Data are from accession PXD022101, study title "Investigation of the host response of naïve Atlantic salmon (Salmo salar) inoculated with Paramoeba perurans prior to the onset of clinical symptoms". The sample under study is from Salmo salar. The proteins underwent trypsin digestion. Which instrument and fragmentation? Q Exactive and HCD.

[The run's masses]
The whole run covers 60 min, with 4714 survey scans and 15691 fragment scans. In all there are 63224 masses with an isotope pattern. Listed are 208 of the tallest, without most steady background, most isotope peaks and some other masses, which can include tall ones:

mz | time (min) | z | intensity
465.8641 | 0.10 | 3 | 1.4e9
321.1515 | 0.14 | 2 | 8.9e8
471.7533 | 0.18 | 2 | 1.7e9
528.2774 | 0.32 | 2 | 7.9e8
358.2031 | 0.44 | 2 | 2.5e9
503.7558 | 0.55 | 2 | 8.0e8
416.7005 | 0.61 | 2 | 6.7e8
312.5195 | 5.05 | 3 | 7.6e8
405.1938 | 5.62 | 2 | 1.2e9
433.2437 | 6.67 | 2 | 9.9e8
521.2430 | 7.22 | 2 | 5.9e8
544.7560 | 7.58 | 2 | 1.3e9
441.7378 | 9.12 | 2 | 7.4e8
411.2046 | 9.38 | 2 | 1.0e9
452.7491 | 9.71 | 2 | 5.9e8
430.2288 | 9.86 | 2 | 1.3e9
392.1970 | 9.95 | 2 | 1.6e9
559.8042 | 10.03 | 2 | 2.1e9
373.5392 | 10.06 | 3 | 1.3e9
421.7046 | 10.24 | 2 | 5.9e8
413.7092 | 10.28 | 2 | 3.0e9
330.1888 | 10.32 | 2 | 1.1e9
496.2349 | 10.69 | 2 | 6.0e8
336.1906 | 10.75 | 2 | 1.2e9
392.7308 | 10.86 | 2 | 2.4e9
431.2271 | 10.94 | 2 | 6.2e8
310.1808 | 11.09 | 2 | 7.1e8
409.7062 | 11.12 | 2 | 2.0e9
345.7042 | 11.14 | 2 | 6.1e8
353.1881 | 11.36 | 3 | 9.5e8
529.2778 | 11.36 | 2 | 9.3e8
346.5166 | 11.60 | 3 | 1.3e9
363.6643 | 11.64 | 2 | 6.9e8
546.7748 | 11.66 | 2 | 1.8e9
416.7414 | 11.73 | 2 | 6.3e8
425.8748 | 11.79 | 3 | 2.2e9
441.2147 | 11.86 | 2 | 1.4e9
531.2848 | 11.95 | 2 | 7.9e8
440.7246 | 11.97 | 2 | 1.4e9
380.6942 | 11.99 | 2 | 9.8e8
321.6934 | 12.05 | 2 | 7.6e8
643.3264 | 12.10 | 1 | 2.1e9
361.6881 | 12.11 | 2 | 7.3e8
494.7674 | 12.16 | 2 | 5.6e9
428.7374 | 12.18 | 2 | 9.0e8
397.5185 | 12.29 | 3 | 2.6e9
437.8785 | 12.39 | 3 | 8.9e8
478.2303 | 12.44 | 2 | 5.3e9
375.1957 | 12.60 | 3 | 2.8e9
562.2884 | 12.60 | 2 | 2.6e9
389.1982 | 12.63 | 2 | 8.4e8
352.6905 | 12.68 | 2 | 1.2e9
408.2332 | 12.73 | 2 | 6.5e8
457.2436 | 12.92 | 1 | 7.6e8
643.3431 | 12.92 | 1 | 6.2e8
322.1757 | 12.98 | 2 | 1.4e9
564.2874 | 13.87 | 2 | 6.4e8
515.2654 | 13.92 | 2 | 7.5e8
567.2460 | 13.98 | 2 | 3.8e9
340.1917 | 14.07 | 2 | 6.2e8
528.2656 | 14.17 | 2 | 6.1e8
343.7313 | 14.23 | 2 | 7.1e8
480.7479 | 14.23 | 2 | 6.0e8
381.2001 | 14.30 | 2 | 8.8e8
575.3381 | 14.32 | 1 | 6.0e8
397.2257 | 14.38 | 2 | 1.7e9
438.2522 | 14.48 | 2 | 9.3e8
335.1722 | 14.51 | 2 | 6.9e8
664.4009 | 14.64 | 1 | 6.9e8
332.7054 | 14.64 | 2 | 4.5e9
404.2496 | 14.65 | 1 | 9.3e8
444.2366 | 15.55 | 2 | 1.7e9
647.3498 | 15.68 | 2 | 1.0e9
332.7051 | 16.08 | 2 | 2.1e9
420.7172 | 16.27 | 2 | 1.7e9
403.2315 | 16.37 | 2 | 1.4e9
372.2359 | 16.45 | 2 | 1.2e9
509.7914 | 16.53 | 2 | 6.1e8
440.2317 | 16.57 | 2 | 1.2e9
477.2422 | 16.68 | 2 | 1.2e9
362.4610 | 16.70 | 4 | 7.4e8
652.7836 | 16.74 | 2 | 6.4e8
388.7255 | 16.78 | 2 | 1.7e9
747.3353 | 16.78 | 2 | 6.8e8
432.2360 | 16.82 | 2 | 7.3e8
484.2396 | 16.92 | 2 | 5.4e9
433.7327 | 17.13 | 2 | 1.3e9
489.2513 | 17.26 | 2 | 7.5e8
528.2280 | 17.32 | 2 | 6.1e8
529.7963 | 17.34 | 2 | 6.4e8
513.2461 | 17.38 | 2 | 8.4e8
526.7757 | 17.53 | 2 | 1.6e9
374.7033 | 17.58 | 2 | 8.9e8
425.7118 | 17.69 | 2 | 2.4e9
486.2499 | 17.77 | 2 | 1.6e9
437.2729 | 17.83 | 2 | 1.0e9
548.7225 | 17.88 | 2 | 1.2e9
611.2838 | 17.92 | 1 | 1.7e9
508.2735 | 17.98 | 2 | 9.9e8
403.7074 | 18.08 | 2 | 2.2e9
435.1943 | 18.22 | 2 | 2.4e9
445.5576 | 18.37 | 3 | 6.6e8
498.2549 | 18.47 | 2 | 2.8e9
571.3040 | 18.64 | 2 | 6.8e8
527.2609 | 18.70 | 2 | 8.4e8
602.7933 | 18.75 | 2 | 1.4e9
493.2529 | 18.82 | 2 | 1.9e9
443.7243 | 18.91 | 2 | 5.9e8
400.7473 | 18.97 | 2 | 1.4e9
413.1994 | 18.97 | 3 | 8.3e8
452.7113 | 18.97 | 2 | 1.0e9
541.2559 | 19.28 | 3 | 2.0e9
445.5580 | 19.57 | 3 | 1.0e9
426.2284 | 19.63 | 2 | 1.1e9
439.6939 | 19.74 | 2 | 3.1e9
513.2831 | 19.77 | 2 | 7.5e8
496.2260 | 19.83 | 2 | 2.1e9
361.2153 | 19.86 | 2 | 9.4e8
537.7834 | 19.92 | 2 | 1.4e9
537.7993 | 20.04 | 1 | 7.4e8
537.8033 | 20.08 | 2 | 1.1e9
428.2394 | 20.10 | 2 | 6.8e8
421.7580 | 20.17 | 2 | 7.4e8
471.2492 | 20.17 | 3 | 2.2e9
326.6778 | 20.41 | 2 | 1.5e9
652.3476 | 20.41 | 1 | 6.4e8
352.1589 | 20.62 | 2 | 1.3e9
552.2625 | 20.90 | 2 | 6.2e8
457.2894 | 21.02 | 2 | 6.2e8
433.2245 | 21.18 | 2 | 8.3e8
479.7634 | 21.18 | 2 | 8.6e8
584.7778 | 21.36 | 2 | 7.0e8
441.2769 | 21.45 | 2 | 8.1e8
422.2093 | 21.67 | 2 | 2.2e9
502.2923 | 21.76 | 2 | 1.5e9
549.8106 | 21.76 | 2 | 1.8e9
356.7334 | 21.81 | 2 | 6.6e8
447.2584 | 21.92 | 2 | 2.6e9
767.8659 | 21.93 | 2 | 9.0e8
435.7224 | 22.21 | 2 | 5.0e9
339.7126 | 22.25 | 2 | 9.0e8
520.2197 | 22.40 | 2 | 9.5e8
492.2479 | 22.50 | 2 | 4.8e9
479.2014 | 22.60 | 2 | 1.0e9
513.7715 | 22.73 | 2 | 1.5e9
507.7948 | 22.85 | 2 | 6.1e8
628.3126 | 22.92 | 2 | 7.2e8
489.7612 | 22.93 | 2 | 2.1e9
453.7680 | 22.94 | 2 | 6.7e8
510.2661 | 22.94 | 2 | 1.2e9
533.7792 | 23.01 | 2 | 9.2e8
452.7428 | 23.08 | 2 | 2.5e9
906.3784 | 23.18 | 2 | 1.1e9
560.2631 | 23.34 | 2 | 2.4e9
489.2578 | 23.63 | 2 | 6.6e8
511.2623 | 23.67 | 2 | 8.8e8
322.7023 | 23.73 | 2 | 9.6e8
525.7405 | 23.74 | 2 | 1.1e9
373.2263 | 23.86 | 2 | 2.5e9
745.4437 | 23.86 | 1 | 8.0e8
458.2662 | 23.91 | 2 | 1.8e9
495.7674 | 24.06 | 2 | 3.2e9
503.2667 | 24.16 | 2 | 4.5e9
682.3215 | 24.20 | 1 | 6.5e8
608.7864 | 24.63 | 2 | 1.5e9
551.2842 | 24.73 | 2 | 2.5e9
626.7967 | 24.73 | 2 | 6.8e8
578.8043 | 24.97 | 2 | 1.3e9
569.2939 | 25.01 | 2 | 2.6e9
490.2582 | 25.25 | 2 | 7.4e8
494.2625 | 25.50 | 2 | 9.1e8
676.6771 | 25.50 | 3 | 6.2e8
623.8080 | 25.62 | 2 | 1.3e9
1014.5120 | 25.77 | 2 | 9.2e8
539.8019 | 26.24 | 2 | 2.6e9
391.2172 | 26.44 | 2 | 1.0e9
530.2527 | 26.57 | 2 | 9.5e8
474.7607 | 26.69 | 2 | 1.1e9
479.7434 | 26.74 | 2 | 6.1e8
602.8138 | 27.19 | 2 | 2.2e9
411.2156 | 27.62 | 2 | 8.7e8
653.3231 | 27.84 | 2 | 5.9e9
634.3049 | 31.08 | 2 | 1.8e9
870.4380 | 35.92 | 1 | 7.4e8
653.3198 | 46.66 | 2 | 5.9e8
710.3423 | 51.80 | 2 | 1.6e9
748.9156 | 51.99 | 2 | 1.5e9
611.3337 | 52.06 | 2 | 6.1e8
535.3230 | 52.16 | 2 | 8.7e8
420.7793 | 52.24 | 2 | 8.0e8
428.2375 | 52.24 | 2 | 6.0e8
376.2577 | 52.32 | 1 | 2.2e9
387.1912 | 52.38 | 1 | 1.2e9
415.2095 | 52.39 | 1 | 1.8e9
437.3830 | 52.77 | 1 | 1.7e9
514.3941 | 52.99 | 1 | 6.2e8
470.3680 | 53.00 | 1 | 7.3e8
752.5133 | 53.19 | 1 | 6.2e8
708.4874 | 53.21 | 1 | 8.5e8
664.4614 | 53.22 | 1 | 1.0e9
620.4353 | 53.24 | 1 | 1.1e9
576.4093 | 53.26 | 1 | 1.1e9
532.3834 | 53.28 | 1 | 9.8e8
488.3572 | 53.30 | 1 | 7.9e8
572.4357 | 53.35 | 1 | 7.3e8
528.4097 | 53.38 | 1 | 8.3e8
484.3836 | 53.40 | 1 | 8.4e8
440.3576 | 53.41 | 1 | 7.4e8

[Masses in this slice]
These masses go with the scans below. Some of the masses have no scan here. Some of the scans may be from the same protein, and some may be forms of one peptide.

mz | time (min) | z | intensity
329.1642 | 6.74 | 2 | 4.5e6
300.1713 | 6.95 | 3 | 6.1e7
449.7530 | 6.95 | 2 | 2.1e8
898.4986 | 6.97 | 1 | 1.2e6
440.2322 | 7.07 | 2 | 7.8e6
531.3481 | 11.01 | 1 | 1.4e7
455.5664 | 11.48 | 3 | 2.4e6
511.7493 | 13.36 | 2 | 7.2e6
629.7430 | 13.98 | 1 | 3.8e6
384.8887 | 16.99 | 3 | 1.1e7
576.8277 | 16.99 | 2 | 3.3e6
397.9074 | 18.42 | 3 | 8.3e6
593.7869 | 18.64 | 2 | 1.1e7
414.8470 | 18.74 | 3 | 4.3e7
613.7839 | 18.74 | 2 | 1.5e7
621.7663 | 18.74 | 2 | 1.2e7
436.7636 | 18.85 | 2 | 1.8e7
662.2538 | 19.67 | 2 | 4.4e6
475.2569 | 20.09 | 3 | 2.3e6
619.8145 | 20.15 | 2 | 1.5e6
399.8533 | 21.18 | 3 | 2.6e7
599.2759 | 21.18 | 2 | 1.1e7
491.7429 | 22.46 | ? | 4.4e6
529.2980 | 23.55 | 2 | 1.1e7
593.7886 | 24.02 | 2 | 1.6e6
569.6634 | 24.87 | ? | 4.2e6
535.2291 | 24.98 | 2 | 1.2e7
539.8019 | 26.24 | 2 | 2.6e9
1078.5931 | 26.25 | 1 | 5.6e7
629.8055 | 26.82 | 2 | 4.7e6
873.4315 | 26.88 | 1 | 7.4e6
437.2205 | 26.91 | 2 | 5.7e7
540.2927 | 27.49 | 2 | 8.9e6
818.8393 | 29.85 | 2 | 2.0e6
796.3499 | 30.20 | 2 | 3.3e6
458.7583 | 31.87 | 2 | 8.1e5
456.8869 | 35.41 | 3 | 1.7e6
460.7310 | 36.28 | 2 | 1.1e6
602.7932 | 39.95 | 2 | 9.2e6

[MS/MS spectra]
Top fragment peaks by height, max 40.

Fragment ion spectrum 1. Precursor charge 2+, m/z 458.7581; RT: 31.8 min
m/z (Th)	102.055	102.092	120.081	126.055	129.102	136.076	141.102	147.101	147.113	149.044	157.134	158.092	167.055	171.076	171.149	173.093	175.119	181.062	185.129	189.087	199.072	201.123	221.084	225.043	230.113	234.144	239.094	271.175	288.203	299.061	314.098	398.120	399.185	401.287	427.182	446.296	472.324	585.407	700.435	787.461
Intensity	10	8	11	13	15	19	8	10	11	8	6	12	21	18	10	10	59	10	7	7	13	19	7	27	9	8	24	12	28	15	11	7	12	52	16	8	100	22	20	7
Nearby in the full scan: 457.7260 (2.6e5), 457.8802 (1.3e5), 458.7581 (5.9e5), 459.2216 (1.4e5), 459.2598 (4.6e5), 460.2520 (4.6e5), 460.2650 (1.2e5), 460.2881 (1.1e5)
Peak annotations: y1 (175.119) | y2 (288.203) | y3 (401.287) | y4 (472.324) | y5 (585.407) | y6 (700.435) | y7 (787.461) | y1-NH3 (158.092) | y2-NH3 (271.175) | b2-H2O (199.072) | b3-H2O (314.098) | b4-H2O (427.182) | a1 (102.055) | a2 (189.087) | LA-CO internal (157.134) | LA internal (185.129)
Rank 1: ESDLALLR
Conf.: very high
From: a variant or close relative of Periostin isoform X1 (LOC106612876, A0A1S3T049)

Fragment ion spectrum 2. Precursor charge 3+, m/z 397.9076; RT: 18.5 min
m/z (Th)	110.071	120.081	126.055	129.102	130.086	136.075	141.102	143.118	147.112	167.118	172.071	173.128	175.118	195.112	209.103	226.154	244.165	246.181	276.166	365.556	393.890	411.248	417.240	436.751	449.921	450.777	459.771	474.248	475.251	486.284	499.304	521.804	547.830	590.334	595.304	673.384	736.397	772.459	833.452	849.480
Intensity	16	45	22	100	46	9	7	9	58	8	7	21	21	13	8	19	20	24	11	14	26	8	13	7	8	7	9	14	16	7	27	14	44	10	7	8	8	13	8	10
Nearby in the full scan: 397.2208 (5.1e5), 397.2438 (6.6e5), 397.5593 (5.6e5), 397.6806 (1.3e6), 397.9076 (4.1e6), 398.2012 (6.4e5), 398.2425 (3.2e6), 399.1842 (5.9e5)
Peak annotations: none made
Rank 1: unidentified

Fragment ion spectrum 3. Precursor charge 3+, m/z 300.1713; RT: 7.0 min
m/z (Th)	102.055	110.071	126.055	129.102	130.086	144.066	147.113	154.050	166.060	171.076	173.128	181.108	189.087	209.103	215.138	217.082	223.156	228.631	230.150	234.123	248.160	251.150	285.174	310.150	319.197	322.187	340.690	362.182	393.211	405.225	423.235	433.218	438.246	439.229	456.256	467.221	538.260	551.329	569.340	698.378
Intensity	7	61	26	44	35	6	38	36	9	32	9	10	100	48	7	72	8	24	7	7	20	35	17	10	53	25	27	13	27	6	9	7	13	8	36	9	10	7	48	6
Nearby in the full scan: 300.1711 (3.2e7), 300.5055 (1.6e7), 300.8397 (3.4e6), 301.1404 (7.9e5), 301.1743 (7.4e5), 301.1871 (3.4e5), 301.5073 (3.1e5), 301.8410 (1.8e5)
Peak annotations: y1 (147.113) | y2 (248.160) | y3 (319.197) | y4 (456.256) | y4++ (228.631) | y5 (569.340) | y5++ (285.174) | y6 (698.378) | y7++ (393.211) | y1-H2O (129.102) | y1-NH3 (130.086) | y2-H2O (230.150) | y4-H2O (438.246) | y4-NH3 (439.229) | y5-H2O (551.329) | y6-H2O++ (340.690) | a2 (173.128) | HA-CO internal (181.108) | SE-CO internal (189.087) | HA internal (209.103) | SE internal (217.082) | LH-CO internal (223.156) | LH internal (251.150) | HAT internal (310.150) | LHA internal (322.187) | LHAT internal (423.235) | SELH internal (467.221) | imm(E) (102.055) | imm(H) (110.071)
Rank 1: LSELHATK
Conf.: very high
From: a variant or close relative of Hemoglobin subunit alpha-4 (HBA4, B5XD73)

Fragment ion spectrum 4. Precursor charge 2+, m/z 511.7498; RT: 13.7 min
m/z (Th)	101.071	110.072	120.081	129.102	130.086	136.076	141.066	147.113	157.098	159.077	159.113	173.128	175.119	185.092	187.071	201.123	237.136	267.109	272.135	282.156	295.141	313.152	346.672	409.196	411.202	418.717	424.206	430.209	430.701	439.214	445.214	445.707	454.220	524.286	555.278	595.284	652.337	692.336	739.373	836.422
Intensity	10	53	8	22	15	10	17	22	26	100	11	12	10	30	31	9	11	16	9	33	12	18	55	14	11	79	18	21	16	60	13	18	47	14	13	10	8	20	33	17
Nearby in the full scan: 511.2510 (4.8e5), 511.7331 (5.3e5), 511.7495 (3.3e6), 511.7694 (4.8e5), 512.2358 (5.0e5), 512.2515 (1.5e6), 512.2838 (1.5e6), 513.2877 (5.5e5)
Peak annotations: none made
Rank 1: unknown

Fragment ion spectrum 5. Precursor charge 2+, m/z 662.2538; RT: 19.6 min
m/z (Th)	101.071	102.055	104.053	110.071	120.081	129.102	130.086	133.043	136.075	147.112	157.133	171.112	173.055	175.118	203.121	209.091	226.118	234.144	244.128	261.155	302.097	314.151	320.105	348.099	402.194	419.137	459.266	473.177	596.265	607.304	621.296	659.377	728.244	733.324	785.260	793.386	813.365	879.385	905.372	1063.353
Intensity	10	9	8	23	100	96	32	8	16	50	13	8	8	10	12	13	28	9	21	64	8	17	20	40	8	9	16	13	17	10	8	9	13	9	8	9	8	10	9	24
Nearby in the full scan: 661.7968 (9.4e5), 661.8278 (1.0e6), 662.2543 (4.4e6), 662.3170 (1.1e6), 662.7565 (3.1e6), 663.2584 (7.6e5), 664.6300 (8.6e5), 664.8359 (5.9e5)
Peak annotations: y1 (147.112) | y2 (261.155) | y5 (596.265) | y6 (733.324) | y8 (905.372) | b3 (348.099) | b4 (419.137) | b7 (728.244) | b8 (785.260) | b10 (1063.353) | y1-H2O (129.102) | y1-NH3 (130.086) | y2-NH3 (244.128) | a3 (320.105) | GD internal (173.055) | DHGY internal (473.177) | imm(H) (110.071) | imm(F) (120.081) | imm(Y) (136.075)
Rank 1: C(pyrocam)GFAGDHGYDNK
Conf.: moderate
From: LOW QUALITY PROTEIN: ectonucleotide pyrophosphatase/phosphodiesterase family member 2-like (LOC106597885, A0ABM3D1C0), if the peptide is right

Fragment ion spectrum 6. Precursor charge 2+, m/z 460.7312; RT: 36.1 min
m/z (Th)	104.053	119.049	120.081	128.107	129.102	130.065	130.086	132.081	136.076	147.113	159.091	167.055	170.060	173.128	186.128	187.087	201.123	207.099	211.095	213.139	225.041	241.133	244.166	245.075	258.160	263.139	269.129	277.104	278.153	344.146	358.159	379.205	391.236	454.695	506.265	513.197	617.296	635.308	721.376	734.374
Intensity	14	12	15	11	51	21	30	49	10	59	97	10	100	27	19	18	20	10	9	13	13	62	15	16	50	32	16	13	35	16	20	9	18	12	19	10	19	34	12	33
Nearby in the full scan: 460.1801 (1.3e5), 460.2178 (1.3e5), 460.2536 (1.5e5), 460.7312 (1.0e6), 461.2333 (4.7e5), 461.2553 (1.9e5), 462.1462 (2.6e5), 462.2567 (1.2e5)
Peak annotations: y1 (147.113) | y2 (278.153) | y3 (391.236) | y4 (506.265) | y5 (635.308) | y6 (734.374) | y1-H2O (129.102) | y1-NH3 (130.086) | y5-H2O (617.296) | a2 (258.160) | VED internal (344.146) | EDL internal (358.159) | imm(M) (104.053) | imm(W) (159.091)
Rank 1: WVEDLMK
Conf.: very high
From: LOW QUALITY PROTEIN: ectonucleotide pyrophosphatase/phosphodiesterase family member 2-like (LOC106597885, A0ABM3D1C0)

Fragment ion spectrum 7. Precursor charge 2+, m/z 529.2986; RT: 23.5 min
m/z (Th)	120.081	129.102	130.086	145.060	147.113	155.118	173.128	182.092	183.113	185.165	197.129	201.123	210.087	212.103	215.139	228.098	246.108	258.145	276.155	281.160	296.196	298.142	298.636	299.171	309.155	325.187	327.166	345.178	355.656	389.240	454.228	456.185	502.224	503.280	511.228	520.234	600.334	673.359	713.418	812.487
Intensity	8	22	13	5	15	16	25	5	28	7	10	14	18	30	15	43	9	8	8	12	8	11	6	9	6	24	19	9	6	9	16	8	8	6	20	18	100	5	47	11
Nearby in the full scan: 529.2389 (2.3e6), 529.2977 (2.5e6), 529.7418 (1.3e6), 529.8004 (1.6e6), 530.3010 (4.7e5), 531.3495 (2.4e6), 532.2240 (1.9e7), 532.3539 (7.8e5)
Peak annotations: y1 (147.113) | y2 (276.155) | y3 (389.240) | y4 (503.280) | y5 (600.334) | y6 (713.418) | y7 (812.487) | b2 (145.060) | b3 (246.108) | b4 (345.178) | y1-H2O (129.102) | y1-NH3 (130.086) | y2-H2O (258.145) | b3-H2O (228.098) | b4-H2O (327.166) | TV-CO internal (173.128) | TV-H2O internal (183.113) | TV internal (201.123) | PN internal (212.103) | IPN internal (325.187) | PNIE internal (454.228)
Rank 1: GSTVIPNIEK
Conf.: very high
From: LOW QUALITY PROTEIN: ectonucleotide pyrophosphatase/phosphodiesterase family member 2-like (LOC106597885, A0ABM3D1C0)

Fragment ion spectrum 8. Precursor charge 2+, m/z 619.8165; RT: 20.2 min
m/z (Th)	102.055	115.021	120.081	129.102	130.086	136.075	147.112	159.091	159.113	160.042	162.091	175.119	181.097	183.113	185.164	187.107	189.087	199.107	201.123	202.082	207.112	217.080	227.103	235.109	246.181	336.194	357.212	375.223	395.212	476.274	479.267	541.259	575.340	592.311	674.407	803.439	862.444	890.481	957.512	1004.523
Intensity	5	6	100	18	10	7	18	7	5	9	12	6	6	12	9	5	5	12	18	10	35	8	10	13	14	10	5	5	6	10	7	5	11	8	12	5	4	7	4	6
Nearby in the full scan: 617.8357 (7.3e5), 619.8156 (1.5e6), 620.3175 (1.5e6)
Peak annotations: y1 (147.112) | y2 (246.181) | y3 (375.223) | y4 (476.274) | y5 (575.340) | y6 (674.407) | y8 (890.481) | y9 (1004.523) | b2 (235.109) | y1-H2O (129.102) | y1-NH3 (130.086) | y3-H2O (357.212) | a2 (207.112) | VT-H2O internal (183.113) | SE-CO internal (189.087) | VT internal (201.123) | SN internal (202.082) | SE internal (217.080) | imm(E) (102.055) | imm(F) (120.081)
Rank 1: FSNSEVVTEVK
Conf.: very high
From: Ependymin-2 (epd2, P28772)

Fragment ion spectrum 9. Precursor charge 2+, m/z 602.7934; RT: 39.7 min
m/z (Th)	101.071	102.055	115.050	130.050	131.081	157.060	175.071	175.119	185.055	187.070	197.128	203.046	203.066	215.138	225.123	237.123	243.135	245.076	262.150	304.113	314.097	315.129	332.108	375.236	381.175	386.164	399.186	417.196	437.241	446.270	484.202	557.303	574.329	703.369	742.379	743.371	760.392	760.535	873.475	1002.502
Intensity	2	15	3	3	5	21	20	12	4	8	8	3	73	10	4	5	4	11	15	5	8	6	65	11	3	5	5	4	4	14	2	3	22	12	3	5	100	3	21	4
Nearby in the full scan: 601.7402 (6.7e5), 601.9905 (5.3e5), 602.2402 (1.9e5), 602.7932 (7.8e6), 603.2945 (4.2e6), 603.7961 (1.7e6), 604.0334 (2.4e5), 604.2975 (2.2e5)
Peak annotations: y1 (175.119) | y2 (262.150) | y3 (375.236) | y4 (446.270) | y5 (574.329) | y6 (703.369) | y7 (760.392) | y8 (873.475) | y8++ (437.241) | b2 (203.066) | b3 (332.108) | y5-NH3 (557.303) | y7-H2O (742.379) | y7-NH3 (743.371) | b2-H2O (185.055) | b3-H2O (314.097) | b5-H2O (484.202) | a2 (175.071) | a3 (304.113) | GE internal (187.070) | EI-CO internal (215.138) | EI-H2O internal (225.123) | EI internal (243.135) | DE internal (245.076) | GEQ internal (315.129) | GEQA internal (386.164) | imm(Q) (101.071) | imm(E) (102.055)
Rank 1: SDEIGEQALSR
Conf.: very high
From: Hemoglobin subunit alpha-4 (HBA4, B5XD73) (or a close relative)

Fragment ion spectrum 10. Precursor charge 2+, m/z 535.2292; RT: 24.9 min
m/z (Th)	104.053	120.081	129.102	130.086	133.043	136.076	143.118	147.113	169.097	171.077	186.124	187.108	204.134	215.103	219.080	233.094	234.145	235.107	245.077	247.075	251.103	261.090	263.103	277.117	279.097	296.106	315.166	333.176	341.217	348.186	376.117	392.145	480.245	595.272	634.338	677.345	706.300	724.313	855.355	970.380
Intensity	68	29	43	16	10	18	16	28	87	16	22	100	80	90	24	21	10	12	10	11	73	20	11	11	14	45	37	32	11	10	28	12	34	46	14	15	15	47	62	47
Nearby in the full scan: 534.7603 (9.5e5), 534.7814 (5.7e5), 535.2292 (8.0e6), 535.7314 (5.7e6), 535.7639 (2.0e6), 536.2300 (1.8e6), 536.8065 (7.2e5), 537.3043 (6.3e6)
Peak annotations: y1 (147.113) | y2 (204.134) | y3 (333.176) | y4 (480.245) | y5 (595.272) | y6 (724.313) | y7 (855.355) | y8 (970.380) | b2 (215.103) | y1-H2O (129.102) | y1-NH3 (130.086) | y2-H2O (186.124) | y3-H2O (315.166) | y6-H2O (706.300) | a2 (187.108) | DM-CO internal (219.080) | ME-CO internal (233.094) | DF-CO internal (235.107) | ED internal (245.077) | DM internal (247.075) | ME internal (261.090) | DF internal (263.103) | FE internal (277.117) | DME internal (376.117) | EDF internal (392.145) | imm(M) (104.053) | imm(F) (120.081)
Rank 1: VDMEDFEGK
Conf.: very high
From: Microfibril-associated glycoprotein 4 isoform X2 (LOC106591551, A0A1S3QFM1)

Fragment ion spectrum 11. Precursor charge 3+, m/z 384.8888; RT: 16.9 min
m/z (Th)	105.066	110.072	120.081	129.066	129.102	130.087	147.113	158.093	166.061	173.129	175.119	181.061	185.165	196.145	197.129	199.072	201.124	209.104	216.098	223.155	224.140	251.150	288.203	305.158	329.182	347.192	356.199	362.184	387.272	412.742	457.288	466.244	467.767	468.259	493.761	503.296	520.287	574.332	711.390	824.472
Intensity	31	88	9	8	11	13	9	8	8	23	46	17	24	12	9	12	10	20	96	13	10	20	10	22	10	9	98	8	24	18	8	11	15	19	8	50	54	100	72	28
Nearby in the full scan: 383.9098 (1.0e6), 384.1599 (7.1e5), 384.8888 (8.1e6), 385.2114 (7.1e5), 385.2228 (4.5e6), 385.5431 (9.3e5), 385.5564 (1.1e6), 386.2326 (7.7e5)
Peak annotations: y1 (175.119) | y2 (288.203) | y4 (503.296) | y5 (574.332) | y6 (711.390) | y6++ (356.199) | y7 (824.472) | y7++ (412.742) | y9++ (520.287) | b2 (201.124) | b3 (329.182) | y1-NH3 (158.093) | y6-H2O++ (347.192) | y8-H2O++ (467.767) | y8-NH3++ (468.259) | a2 (173.129) | HA internal (209.104) | SQ internal (216.098) | LH-CO internal (223.155) | LH internal (251.150) | SQLH internal (466.244) | imm(H) (110.072)
Rank 1: LSQLHASQLR
Conf.: very high
From: Hemoglobin subunit alpha-4 (HBA4, B5XD73) (or a close relative)

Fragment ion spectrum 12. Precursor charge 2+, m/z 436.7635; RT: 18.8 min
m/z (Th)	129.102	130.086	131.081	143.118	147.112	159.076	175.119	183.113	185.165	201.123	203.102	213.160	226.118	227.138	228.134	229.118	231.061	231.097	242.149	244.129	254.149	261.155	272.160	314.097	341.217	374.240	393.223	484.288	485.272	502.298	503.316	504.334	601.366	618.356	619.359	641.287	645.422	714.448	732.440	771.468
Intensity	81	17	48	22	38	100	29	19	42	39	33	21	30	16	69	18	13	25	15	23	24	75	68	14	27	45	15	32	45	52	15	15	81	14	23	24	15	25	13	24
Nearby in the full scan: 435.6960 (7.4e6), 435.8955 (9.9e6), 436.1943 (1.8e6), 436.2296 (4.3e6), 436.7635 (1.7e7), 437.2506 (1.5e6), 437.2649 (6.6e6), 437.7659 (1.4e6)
Peak annotations: y1 (147.112) | y2 (261.155) | y3 (374.240) | y4 (502.298) | y5 (601.366) | y6 (714.448) | y7 (771.468) | b2 (159.076) | b3 (272.160) | y1-H2O (129.102) | y1-NH3 (130.086) | y2-NH3 (244.129) | y4-H2O (484.288) | y4-NH3 (485.272) | b3-H2O (254.149) | a2 (131.081) | LV-CO internal (185.165) | LV internal (213.160) | VQ internal (228.134) | QL internal (242.149) | LVQ internal (341.217)
Rank 1: TGLVQLNK
Conf.: very high
From: Uncharacterized protein LOC106587700 (LOC106587700, A0A1S3PVP1)

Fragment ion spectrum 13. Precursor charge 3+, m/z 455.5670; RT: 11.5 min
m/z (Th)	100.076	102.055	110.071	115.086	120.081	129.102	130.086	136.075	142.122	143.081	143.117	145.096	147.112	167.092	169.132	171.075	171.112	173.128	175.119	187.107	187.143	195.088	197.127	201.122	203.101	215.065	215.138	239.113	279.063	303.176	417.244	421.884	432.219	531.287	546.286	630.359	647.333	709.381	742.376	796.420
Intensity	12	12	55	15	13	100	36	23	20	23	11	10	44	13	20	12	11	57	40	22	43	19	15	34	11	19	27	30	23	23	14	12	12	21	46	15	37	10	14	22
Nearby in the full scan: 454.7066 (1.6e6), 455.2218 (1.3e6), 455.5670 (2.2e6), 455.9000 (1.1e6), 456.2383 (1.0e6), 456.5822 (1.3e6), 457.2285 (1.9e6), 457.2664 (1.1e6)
Peak annotations: y1 (147.112) | y7 (742.376) | y12+++ (421.884) | b2 (239.113) | y1-H2O (129.102) | y1-NH3 (130.086) | imm(E) (102.055) | imm(H) (110.071)
Rank 1: THAAEIAHNVSSK
Conf.: moderate
From: 60S ribosomal protein L32 (LOC106566201, A0A1S3LF38), if the peptide is right

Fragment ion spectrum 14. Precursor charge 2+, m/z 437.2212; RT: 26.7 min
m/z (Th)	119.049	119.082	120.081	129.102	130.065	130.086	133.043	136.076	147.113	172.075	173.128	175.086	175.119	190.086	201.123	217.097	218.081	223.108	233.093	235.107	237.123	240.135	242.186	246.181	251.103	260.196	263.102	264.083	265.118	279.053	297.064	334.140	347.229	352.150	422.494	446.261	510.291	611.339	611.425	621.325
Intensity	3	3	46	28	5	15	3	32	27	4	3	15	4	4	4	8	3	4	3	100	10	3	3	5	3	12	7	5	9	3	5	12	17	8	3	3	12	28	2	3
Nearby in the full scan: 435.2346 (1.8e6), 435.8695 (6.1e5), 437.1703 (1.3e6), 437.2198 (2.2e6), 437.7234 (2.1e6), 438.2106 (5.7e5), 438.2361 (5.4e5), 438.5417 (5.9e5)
Peak annotations: y1 (147.113) | y2 (260.196) | y3 (347.229) | y4 (510.291) | y5 (611.339) | b2 (263.102) | y1-H2O (129.102) | y1-NH3 (130.086) | y2-H2O (242.186) | a2 (235.107) | SL-CO internal (173.128) | SL internal (201.123) | YS-CO internal (223.108) | YS-H2O internal (233.093) | TY-CO internal (237.123) | YS internal (251.103) | TY internal (265.118) | TYS-H2O internal (334.140) | TYS internal (352.150) | imm(F) (120.081) | imm(Y) (136.076)
Rank 1: DFTYSLK
Conf.: very high
From: Microfibril-associated glycoprotein 4 isoform X2 (LOC106591551, A0A1S3QFM1)

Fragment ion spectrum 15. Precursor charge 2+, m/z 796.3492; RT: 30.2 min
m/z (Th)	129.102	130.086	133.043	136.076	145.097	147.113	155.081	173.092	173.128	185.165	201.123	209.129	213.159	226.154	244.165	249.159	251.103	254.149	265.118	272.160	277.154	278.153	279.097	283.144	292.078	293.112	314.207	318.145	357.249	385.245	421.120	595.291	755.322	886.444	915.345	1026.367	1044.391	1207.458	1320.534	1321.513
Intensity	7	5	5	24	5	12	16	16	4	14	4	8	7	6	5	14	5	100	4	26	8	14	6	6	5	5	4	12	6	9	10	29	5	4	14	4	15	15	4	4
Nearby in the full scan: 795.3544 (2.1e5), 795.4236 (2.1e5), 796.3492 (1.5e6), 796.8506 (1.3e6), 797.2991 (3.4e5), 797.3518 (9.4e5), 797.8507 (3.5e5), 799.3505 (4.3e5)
Peak annotations: y1 (147.113) | y2 (278.153) | y5 (595.291) | y6 (755.322) | y7 (915.345) | y8 (1044.391) | y9 (1207.458) | y10 (1320.534) | b2 (173.092) | b3 (272.160) | b4 (385.245) | y1-H2O (129.102) | y1-NH3 (130.086) | b2-H2O (155.081) | b3-H2O (254.149) | a2 (145.097) | a3 (244.165) | a4 (357.249) | TV-CO internal (173.128) | VL-CO internal (185.165) | TV internal (201.123) | VL internal (213.159) | LY-CO internal (249.159) | YE-CO internal (265.118) | LY internal (277.154) | YE internal (293.112) | TVL internal (314.207) | PGY internal (318.145) | imm(C(cam)) (133.043) | imm(Y) (136.076)
Rank 1: ATVLYEC(cam)C(cam)PGYMK
Conf.: very high
From: Periostin isoform X1 (LOC106612876, A0A1S3T049)

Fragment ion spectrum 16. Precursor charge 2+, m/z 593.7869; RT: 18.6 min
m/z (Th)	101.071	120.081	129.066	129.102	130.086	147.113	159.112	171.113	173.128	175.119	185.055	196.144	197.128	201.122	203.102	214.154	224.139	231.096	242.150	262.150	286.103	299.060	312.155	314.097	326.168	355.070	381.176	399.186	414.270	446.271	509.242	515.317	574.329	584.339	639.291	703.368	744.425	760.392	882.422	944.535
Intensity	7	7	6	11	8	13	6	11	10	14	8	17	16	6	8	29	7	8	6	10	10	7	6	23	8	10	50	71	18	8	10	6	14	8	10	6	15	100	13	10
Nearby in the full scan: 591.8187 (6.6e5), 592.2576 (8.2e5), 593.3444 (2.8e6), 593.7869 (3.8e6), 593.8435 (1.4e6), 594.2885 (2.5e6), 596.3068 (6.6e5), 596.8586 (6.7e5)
Against scan 9, this peptide measures about 18.01 Da lighter. The peaks in common include scan 9's y1, y2, y4, y5, y6 and y7. Moved by the same mass: that scan's b2 to 185.055, b3 to 314.097.
Peak annotations: y1 (175.119) | y2 (262.150) | y4 (446.271) | y5 (574.329) | y6 (703.368) | y7 (760.392) | b2 (185.055) | b3 (314.097) | a3 (286.103) | imm(Q) (101.071)
Rank 1: SD(-h2o)EIGEQALSR
Conf.: low
Not ruled out: S(-h2o)DEIGEQALSR (very low)
From: Hemoglobin subunit alpha-4 (HBA4, B5XD73) (or a close relative)

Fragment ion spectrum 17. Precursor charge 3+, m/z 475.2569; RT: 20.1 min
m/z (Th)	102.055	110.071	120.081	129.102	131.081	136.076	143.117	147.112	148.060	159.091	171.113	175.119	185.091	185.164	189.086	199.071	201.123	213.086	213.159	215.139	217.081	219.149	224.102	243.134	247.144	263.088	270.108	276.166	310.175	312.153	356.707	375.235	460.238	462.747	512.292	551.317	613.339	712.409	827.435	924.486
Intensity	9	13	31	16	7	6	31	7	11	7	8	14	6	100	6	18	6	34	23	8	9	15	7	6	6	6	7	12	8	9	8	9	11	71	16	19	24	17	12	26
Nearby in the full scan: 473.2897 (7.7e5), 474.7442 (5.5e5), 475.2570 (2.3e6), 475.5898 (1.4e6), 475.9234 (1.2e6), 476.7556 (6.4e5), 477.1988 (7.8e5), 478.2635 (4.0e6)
Peak annotations: y1 (175.119) | y2 (276.166) | y3 (375.235) | y4 (512.292) | y5 (613.339) | y6 (712.409) | y6++ (356.707) | y7 (827.435) | y8 (924.486) | y8++ (462.747) | b2 (213.159) | a2 (185.164) | PD-CO internal (185.091) | ES-CO internal (189.086) | ES-H2O internal (199.071) | VT internal (201.123) | PD internal (213.086) | IE-CO internal (215.139) | ES internal (217.081) | IE internal (243.134) | PDV internal (312.153) | imm(E) (102.055) | imm(H) (110.071)
Rank 1: VIESAPDVTHVTR
Conf.: very high
From: Periostin isoform X1 (LOC106612876, A0A1S3T049)

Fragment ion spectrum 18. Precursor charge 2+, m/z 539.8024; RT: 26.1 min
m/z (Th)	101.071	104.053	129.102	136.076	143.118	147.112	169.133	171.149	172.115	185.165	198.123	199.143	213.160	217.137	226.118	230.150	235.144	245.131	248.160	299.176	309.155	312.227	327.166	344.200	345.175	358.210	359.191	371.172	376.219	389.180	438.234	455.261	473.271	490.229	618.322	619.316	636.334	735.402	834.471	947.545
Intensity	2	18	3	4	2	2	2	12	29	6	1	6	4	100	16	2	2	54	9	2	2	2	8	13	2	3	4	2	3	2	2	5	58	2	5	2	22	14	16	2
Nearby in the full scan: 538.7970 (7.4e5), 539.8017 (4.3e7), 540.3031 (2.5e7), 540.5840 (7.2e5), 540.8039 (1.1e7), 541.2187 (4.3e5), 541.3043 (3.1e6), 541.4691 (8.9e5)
Peak annotations: y1 (147.112) | y2 (248.160) | y3 (376.219) | y4 (473.271) | y5 (636.334) | y6 (735.402) | y7 (834.471) | b2 (245.131) | b3 (344.200) | y1-H2O (129.102) | y2-H2O (230.150) | y3-H2O (358.210) | y3-NH3 (359.191) | y4-H2O (455.261) | y5-H2O (618.322) | a2 (217.137) | VV-CO internal (171.149) | LV-CO internal (185.165) | PQ-CO internal (198.123) | VV internal (199.143) | LV internal (213.160) | PQ internal (226.118) | PQT-H2O internal (309.155) | LVV internal (312.227) | PQT internal (327.166) | YPQ internal (389.180) | YPQT internal (490.229) | imm(Q) (101.071) | imm(M) (104.053) | imm(Y) (136.076)
Rank 1: MLVVYPQTK
Conf.: very high
From: Hemoglobin subunit alpha-4 (HBA4, B5XD73) (or a close relative)

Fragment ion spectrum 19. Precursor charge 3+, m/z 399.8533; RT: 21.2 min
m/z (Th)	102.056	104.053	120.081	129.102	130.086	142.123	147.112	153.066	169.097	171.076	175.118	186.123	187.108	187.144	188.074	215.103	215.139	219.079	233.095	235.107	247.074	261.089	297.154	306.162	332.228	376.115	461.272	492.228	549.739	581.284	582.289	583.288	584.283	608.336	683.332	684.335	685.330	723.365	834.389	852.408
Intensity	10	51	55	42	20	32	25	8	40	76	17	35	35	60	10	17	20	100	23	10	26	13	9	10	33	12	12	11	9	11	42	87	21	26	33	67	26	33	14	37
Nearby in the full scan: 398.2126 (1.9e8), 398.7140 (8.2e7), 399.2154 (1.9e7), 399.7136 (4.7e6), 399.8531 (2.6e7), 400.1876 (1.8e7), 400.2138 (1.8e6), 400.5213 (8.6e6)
Compared with scan 10, the neutral mass is about 128.09 Da heavier. The peaks in common include scan 10's b2 and y1. Shifted by that mass: that scan's y2 to 332.228 (y3 here), y3 to 461.272 (y4 here), y4 to 608.336 (y5 here), y5 to 723.365 (y6 here), y6 to 852.408 (y7 here).
Peak annotations: y1 (147.112) | y3 (332.228) | y4 (461.272) | y5 (608.336) | y6 (723.365) | y7 (852.408) | y8++ (492.228) | y9++ (549.739) | b2 (215.103) | y1-H2O (129.102) | y1-NH3 (130.086) | y7-H2O (834.389) | a2 (187.108) | DME internal (376.115) | imm(E) (102.056) | imm(M) (104.053) | imm(F) (120.081)
Rank 1: VDMEDFEGKK
Conf.: very high
From: Microfibril-associated glycoprotein 4 isoform X2 (LOC106591551, A0A1S3QFM1)

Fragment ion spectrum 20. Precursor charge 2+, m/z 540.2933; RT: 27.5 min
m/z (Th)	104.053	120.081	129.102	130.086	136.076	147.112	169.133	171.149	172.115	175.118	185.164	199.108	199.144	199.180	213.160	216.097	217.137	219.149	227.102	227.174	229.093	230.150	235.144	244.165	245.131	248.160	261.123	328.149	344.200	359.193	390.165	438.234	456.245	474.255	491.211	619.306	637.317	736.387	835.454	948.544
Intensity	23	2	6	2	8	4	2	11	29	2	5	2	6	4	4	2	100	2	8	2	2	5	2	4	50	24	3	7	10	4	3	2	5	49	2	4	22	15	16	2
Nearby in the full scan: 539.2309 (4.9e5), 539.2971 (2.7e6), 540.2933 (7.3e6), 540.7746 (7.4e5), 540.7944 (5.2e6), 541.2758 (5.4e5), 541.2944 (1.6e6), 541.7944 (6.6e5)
Relative to scan 18, the neutral mass is about 0.98 Da heavier. Shared peaks include scan 18's b2, b3, y1 and y2. Shifted by that mass: scan 18's y4 to 474.255, y5 to 637.317, y6 to 736.387, y7 to 835.454.
Peak annotations: y1 (147.112) | y2 (248.160) | y4 (474.255) | y5 (637.317) | y6 (736.387) | y7 (835.454) | y8 (948.544) | b2 (245.131) | b3 (344.200) | y1-H2O (129.102) | y1-NH3 (130.086) | y2-H2O (230.150) | y3-H2O (359.193) | y4-H2O (456.245) | y5-H2O (619.306) | a2 (217.137) | VV-CO internal (171.149) | LV-CO internal (185.164) | PQ(deam)-CO internal (199.108) | VV internal (199.144) | LV internal (213.160) | PQ(deam) internal (227.102) | YP internal (261.123) | PQ(deam)T internal (328.149) | YPQ(deam) internal (390.165) | YPQ(deam)T internal (491.211) | imm(M) (104.053) | imm(Y) (136.076)
Rank 1: MLVVYPQ(deam)TK
Conf.: very high
From: Hemoglobin subunit alpha-4 (HBA4, B5XD73) (or a close relative)

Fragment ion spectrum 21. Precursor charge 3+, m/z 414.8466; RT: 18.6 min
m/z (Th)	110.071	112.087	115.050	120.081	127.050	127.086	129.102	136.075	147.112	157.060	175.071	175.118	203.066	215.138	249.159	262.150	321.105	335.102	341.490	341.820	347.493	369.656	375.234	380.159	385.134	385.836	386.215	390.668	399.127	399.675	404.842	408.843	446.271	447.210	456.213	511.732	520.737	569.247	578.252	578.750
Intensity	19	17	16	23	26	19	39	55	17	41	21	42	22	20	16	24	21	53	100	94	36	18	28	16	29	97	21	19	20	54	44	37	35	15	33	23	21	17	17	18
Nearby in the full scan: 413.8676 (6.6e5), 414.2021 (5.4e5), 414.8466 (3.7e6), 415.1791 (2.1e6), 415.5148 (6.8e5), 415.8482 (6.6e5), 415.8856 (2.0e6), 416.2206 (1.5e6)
Compared with scan 9, this peptide measures about 37.95 Da heavier. Shared peaks include that scan's b2, y1, y2, y3 and y4. Moved by the same mass, divided by the ion's charge: that scan's y8++ to 456.213.
Peak annotations: y1 (175.118) | y2 (262.150) | y3 (375.234) | y4 (446.271) | y7++ (399.675) | y8++ (456.213) | y9++ (520.737) | y9+++ (347.493) | y10++ (578.252) | y10+++ (385.836) | b2 (203.066) | y7-H2O++ (390.668) | y8-H2O++ (447.210) | y9-H2O++ (511.732) | y10-H2O++ (569.247) | a2 (175.071) | parent-H2O+++ (408.843) | imm(R-NH3) (112.087) | y10++ iso1 (578.750)
Rank 1: SDEIGEQALSR + a calcium ion in place of two protons (+37.947 Da) (site open)
Conf.: high
From: Hemoglobin subunit alpha-4 (HBA4, B5XD73) (or a close relative)

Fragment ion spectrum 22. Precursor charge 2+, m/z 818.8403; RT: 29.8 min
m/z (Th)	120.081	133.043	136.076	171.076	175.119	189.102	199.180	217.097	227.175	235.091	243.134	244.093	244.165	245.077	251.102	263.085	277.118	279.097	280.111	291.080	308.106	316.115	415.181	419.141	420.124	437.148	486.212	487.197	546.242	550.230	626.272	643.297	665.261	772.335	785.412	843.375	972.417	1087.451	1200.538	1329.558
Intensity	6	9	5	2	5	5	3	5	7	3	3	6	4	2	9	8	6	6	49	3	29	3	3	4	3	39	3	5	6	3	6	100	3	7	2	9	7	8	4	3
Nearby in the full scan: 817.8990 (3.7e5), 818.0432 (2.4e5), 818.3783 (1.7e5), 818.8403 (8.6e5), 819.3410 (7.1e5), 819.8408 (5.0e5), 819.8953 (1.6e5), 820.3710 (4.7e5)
Peak annotations: y1 (175.119) | y4 (546.242) | y5 (643.297) | y6 (772.335) | y7 (843.375) | y8 (972.417) | y9 (1087.451) | y10 (1200.538) | y11 (1329.558) | b2 (308.106) | b3 (437.148) | b4 (550.230) | b5 (665.261) | y5-NH3 (626.272) | b3-H2O (419.141) | a1 (133.043) | a2 (280.111) | EL internal (243.134) | DE internal (245.077) | FE internal (277.118) | DEA internal (316.115) | imm(F) (120.081)
Rank 1: C(cam)FELDEAEPPNC(cam)R
Conf.: very high
From: LOW QUALITY PROTEIN: ectonucleotide pyrophosphatase/phosphodiesterase family member 2-like (LOC106597885, A0ABM3D1C0)

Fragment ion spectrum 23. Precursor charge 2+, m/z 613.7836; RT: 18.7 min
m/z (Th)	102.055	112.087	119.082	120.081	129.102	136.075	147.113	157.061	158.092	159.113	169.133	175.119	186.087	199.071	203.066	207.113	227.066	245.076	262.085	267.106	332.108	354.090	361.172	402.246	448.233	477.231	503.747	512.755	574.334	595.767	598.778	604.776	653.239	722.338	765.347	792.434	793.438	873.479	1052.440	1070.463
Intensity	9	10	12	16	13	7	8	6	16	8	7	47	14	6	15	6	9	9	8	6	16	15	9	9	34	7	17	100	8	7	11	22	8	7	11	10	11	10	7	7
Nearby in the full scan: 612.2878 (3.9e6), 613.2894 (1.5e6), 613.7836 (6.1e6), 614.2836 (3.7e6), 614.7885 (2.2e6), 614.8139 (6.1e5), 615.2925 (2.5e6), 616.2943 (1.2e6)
Peak annotations: none made
Rank 1: unassigned

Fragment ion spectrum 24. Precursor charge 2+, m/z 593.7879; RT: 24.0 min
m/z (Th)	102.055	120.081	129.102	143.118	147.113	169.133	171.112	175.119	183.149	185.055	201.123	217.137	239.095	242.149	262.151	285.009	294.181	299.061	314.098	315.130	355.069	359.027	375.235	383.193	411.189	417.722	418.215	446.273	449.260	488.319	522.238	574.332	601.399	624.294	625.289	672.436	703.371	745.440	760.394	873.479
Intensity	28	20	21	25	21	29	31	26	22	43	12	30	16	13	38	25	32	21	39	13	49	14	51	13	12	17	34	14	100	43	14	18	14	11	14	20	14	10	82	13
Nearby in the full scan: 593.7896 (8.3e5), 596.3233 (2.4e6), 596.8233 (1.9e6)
Compared with scan 9, this peptide measures about 18.01 Da lighter. The peaks in common include scan 9's y1, y2, y3, y4, y5, y6, y7 and y8. Shifted by that mass: scan 9's b2 to 185.055, b3 to 314.098.
Peak annotations: y1 (175.119) | y2 (262.151) | y3 (375.235) | y4 (446.273) | y5 (574.332) | y6 (703.371) | y7 (760.394) | y8 (873.479) | b2 (185.055) | b3 (314.098) | GEQ internal (315.130) | imm(E) (102.055)
Rank 1: SD(-h2o)EIGEQALSR
Conf.: low
Not ruled out: S(-h2o)DEIGEQALSR (very low)
From: Hemoglobin subunit alpha-4 (HBA4, B5XD73) (or a close relative)

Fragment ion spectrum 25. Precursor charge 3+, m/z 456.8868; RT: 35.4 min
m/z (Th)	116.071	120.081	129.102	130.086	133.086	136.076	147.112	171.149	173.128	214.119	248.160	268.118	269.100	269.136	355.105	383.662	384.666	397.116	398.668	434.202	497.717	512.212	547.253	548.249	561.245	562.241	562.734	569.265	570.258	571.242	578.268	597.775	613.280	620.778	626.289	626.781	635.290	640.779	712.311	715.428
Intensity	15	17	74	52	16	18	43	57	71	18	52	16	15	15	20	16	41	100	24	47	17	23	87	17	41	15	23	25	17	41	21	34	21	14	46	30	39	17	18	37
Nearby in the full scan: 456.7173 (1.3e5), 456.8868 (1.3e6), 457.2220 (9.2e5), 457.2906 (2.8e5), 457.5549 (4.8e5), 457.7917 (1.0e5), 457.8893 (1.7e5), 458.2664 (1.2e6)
Peak annotations: y1 (147.112) | y2 (248.160) | y10++ (578.268) | y11++ (635.290) | b2 (214.119) | y1-H2O (129.102) | y1-NH3 (130.086) | y2-NH3++ (116.071) | y10-H2O++ (569.265) | y11-H2O++ (626.289) | y11-NH3++ (626.781)
Rank 1: VNIWTGSVPETK and a calcium ion in place of two protons (+37.947 Da), position not fixed by the fragments
Conf.: low
From: a variant or close relative of Ependymin-2 (epd2, P28772), if the peptide is right

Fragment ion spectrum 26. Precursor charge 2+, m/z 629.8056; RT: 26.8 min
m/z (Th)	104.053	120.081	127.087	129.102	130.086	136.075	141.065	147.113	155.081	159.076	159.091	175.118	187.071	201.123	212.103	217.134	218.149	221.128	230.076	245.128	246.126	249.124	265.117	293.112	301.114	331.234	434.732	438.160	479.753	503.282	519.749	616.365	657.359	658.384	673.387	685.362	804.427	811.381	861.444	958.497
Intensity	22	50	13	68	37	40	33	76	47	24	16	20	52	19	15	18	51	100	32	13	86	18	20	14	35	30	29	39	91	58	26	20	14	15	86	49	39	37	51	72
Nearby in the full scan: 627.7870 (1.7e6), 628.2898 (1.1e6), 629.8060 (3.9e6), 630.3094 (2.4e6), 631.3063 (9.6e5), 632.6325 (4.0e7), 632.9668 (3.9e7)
Peak annotations: y1 (147.113) | y2 (218.149) | y3 (331.234) | y5 (503.282) | y6 (616.365) | y7 (673.387) | y8 (804.427) | y9 (861.444) | y10 (958.497) | y10++ (479.753) | b2 (187.071) | b3 (301.114) | y1-H2O (129.102) | y1-NH3 (130.086) | y2-NH3 (201.123) | b5-NH3 (438.160) | a2 (159.076) | PG-CO internal (127.087) | PG internal (155.081) | NP internal (212.103) | DN internal (230.076) | imm(M) (104.053)
Rank 1: ADNPGMGIGDIAK
Conf.: very high
From: High mobility group protein B2 (LOC106602389, A0A1S3REB9)

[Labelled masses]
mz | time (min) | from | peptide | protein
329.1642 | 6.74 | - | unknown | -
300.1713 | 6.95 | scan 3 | LSELHATK | a variant or close relative of HBA4
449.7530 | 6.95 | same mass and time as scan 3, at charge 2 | LSELHATK | a variant or close relative of HBA4
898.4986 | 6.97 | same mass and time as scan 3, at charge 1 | LSELHATK | a variant or close relative of HBA4
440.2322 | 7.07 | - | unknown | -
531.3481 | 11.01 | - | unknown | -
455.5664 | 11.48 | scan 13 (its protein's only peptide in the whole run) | THAAEIAHNVSSK (uncertain) | 60S ribosomal protein L32 (A0A1S3LF38), if the peptide is right (rests on one peptide)
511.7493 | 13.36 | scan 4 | unknown | -
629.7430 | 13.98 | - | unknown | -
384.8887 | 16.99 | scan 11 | LSQLHASQLR | HBA4 (or a close relative)
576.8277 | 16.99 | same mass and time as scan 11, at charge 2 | LSQLHASQLR | HBA4 (or a close relative)
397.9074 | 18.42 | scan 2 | unknown | -
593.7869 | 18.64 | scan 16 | SD(-h2o)EIGEQALSR (site uncertain) | HBA4 (or a close relative)
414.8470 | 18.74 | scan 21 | SDEIGEQALSR and a calcium ion in place of two protons (+37.947 Da), position not fixed by the fragments | HBA4 (or a close relative)
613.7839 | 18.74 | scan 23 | unknown | -
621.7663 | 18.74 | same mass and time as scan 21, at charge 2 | SDEIGEQALSR, carrying a calcium ion in place of two protons (+37.947 Da) at an undetermined site | HBA4 (or a close relative)
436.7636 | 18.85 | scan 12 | TGLVQLNK | Uncharacterized protein LOC106587700 (A0A1S3PVP1)
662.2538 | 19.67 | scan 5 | C(pyrocam)GFAGDHGYDNK (uncertain) | LOW QUALITY PROTEIN: ectonucleotide pyrophosphatase/phosphodiesterase family member 2-like (A0ABM3D1C0), if the peptide is right
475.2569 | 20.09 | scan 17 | VIESAPDVTHVTR | Periostin isoform X1 (A0A1S3T049)
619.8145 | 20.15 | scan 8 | FSNSEVVTEVK | epd2
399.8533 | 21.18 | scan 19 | VDMEDFEGKK | Microfibril-associated glycoprotein 4 isoform X2 (A0A1S3QFM1)
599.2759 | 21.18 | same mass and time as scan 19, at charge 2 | VDMEDFEGKK | Microfibril-associated glycoprotein 4 isoform X2 (A0A1S3QFM1)
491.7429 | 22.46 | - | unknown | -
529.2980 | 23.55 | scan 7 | GSTVIPNIEK | LOW QUALITY PROTEIN: ectonucleotide pyrophosphatase/phosphodiesterase family member 2-like (A0ABM3D1C0)
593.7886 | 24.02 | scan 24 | SD(-h2o)EIGEQALSR (site uncertain) | HBA4 (or a close relative)
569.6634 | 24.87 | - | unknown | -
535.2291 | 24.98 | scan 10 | VDMEDFEGK | Microfibril-associated glycoprotein 4 isoform X2 (A0A1S3QFM1)
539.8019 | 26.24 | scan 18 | MLVVYPQTK | HBA4 (or a close relative)
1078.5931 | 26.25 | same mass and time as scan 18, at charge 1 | MLVVYPQTK | HBA4 (or a close relative)
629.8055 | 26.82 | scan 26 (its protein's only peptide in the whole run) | ADNPGMGIGDIAK | High mobility group protein B2 (A0A1S3REB9) (rests on one peptide)
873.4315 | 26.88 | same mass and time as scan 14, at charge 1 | DFTYSLK | Microfibril-associated glycoprotein 4 isoform X2 (A0A1S3QFM1)
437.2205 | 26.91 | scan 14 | DFTYSLK | Microfibril-associated glycoprotein 4 isoform X2 (A0A1S3QFM1)
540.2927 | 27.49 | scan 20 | MLVVYPQ(deam)TK | HBA4 (or a close relative)
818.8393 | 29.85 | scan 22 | C(cam)FELDEAEPPNC(cam)R | LOW QUALITY PROTEIN: ectonucleotide pyrophosphatase/phosphodiesterase family member 2-like (A0ABM3D1C0)
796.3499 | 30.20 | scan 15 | ATVLYEC(cam)C(cam)PGYMK | Periostin isoform X1 (A0A1S3T049)
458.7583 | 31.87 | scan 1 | ESDLALLR | a variant or close relative of Periostin isoform X1 (A0A1S3T049)
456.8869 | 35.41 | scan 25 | VNIWTGSVPETK plus a calcium ion in place of two protons (+37.947 Da), site not determined (only a guess) | a variant or close relative of epd2, if the peptide is right
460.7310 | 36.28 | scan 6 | WVEDLMK | LOW QUALITY PROTEIN: ectonucleotide pyrophosphatase/phosphodiesterase family member 2-like (A0ABM3D1C0)
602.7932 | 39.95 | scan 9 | SDEIGEQALSR | HBA4 (or a close relative)

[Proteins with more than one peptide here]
- Scans 1, 15 and 17: 3 peptides of Periostin isoform X1 (LOC106612876, A0A1S3T049) or of its close relatives.
- Scans 3, 9, 11, 16, 18, 20, 21 and 24: 4 peptides of Hemoglobin subunit alpha-4 (HBA4, B5XD73) or of its close relatives.
- Scans 6, 7 and 22: 3 peptides of LOW QUALITY PROTEIN: ectonucleotide pyrophosphatase/phosphodiesterase family member 2-like (LOC106597885, A0ABM3D1C0). These scans cover residues 63-75, 182-191 and 839-845 of its 887 residues. Scan 5 may belong here too.
- Scans 10, 14 and 19: 3 peptides of Microfibril-associated glycoprotein 4 isoform X2 (LOC106591551, A0A1S3QFM1). These scans cover residues 116-125 and 220-226 of its 237 residues.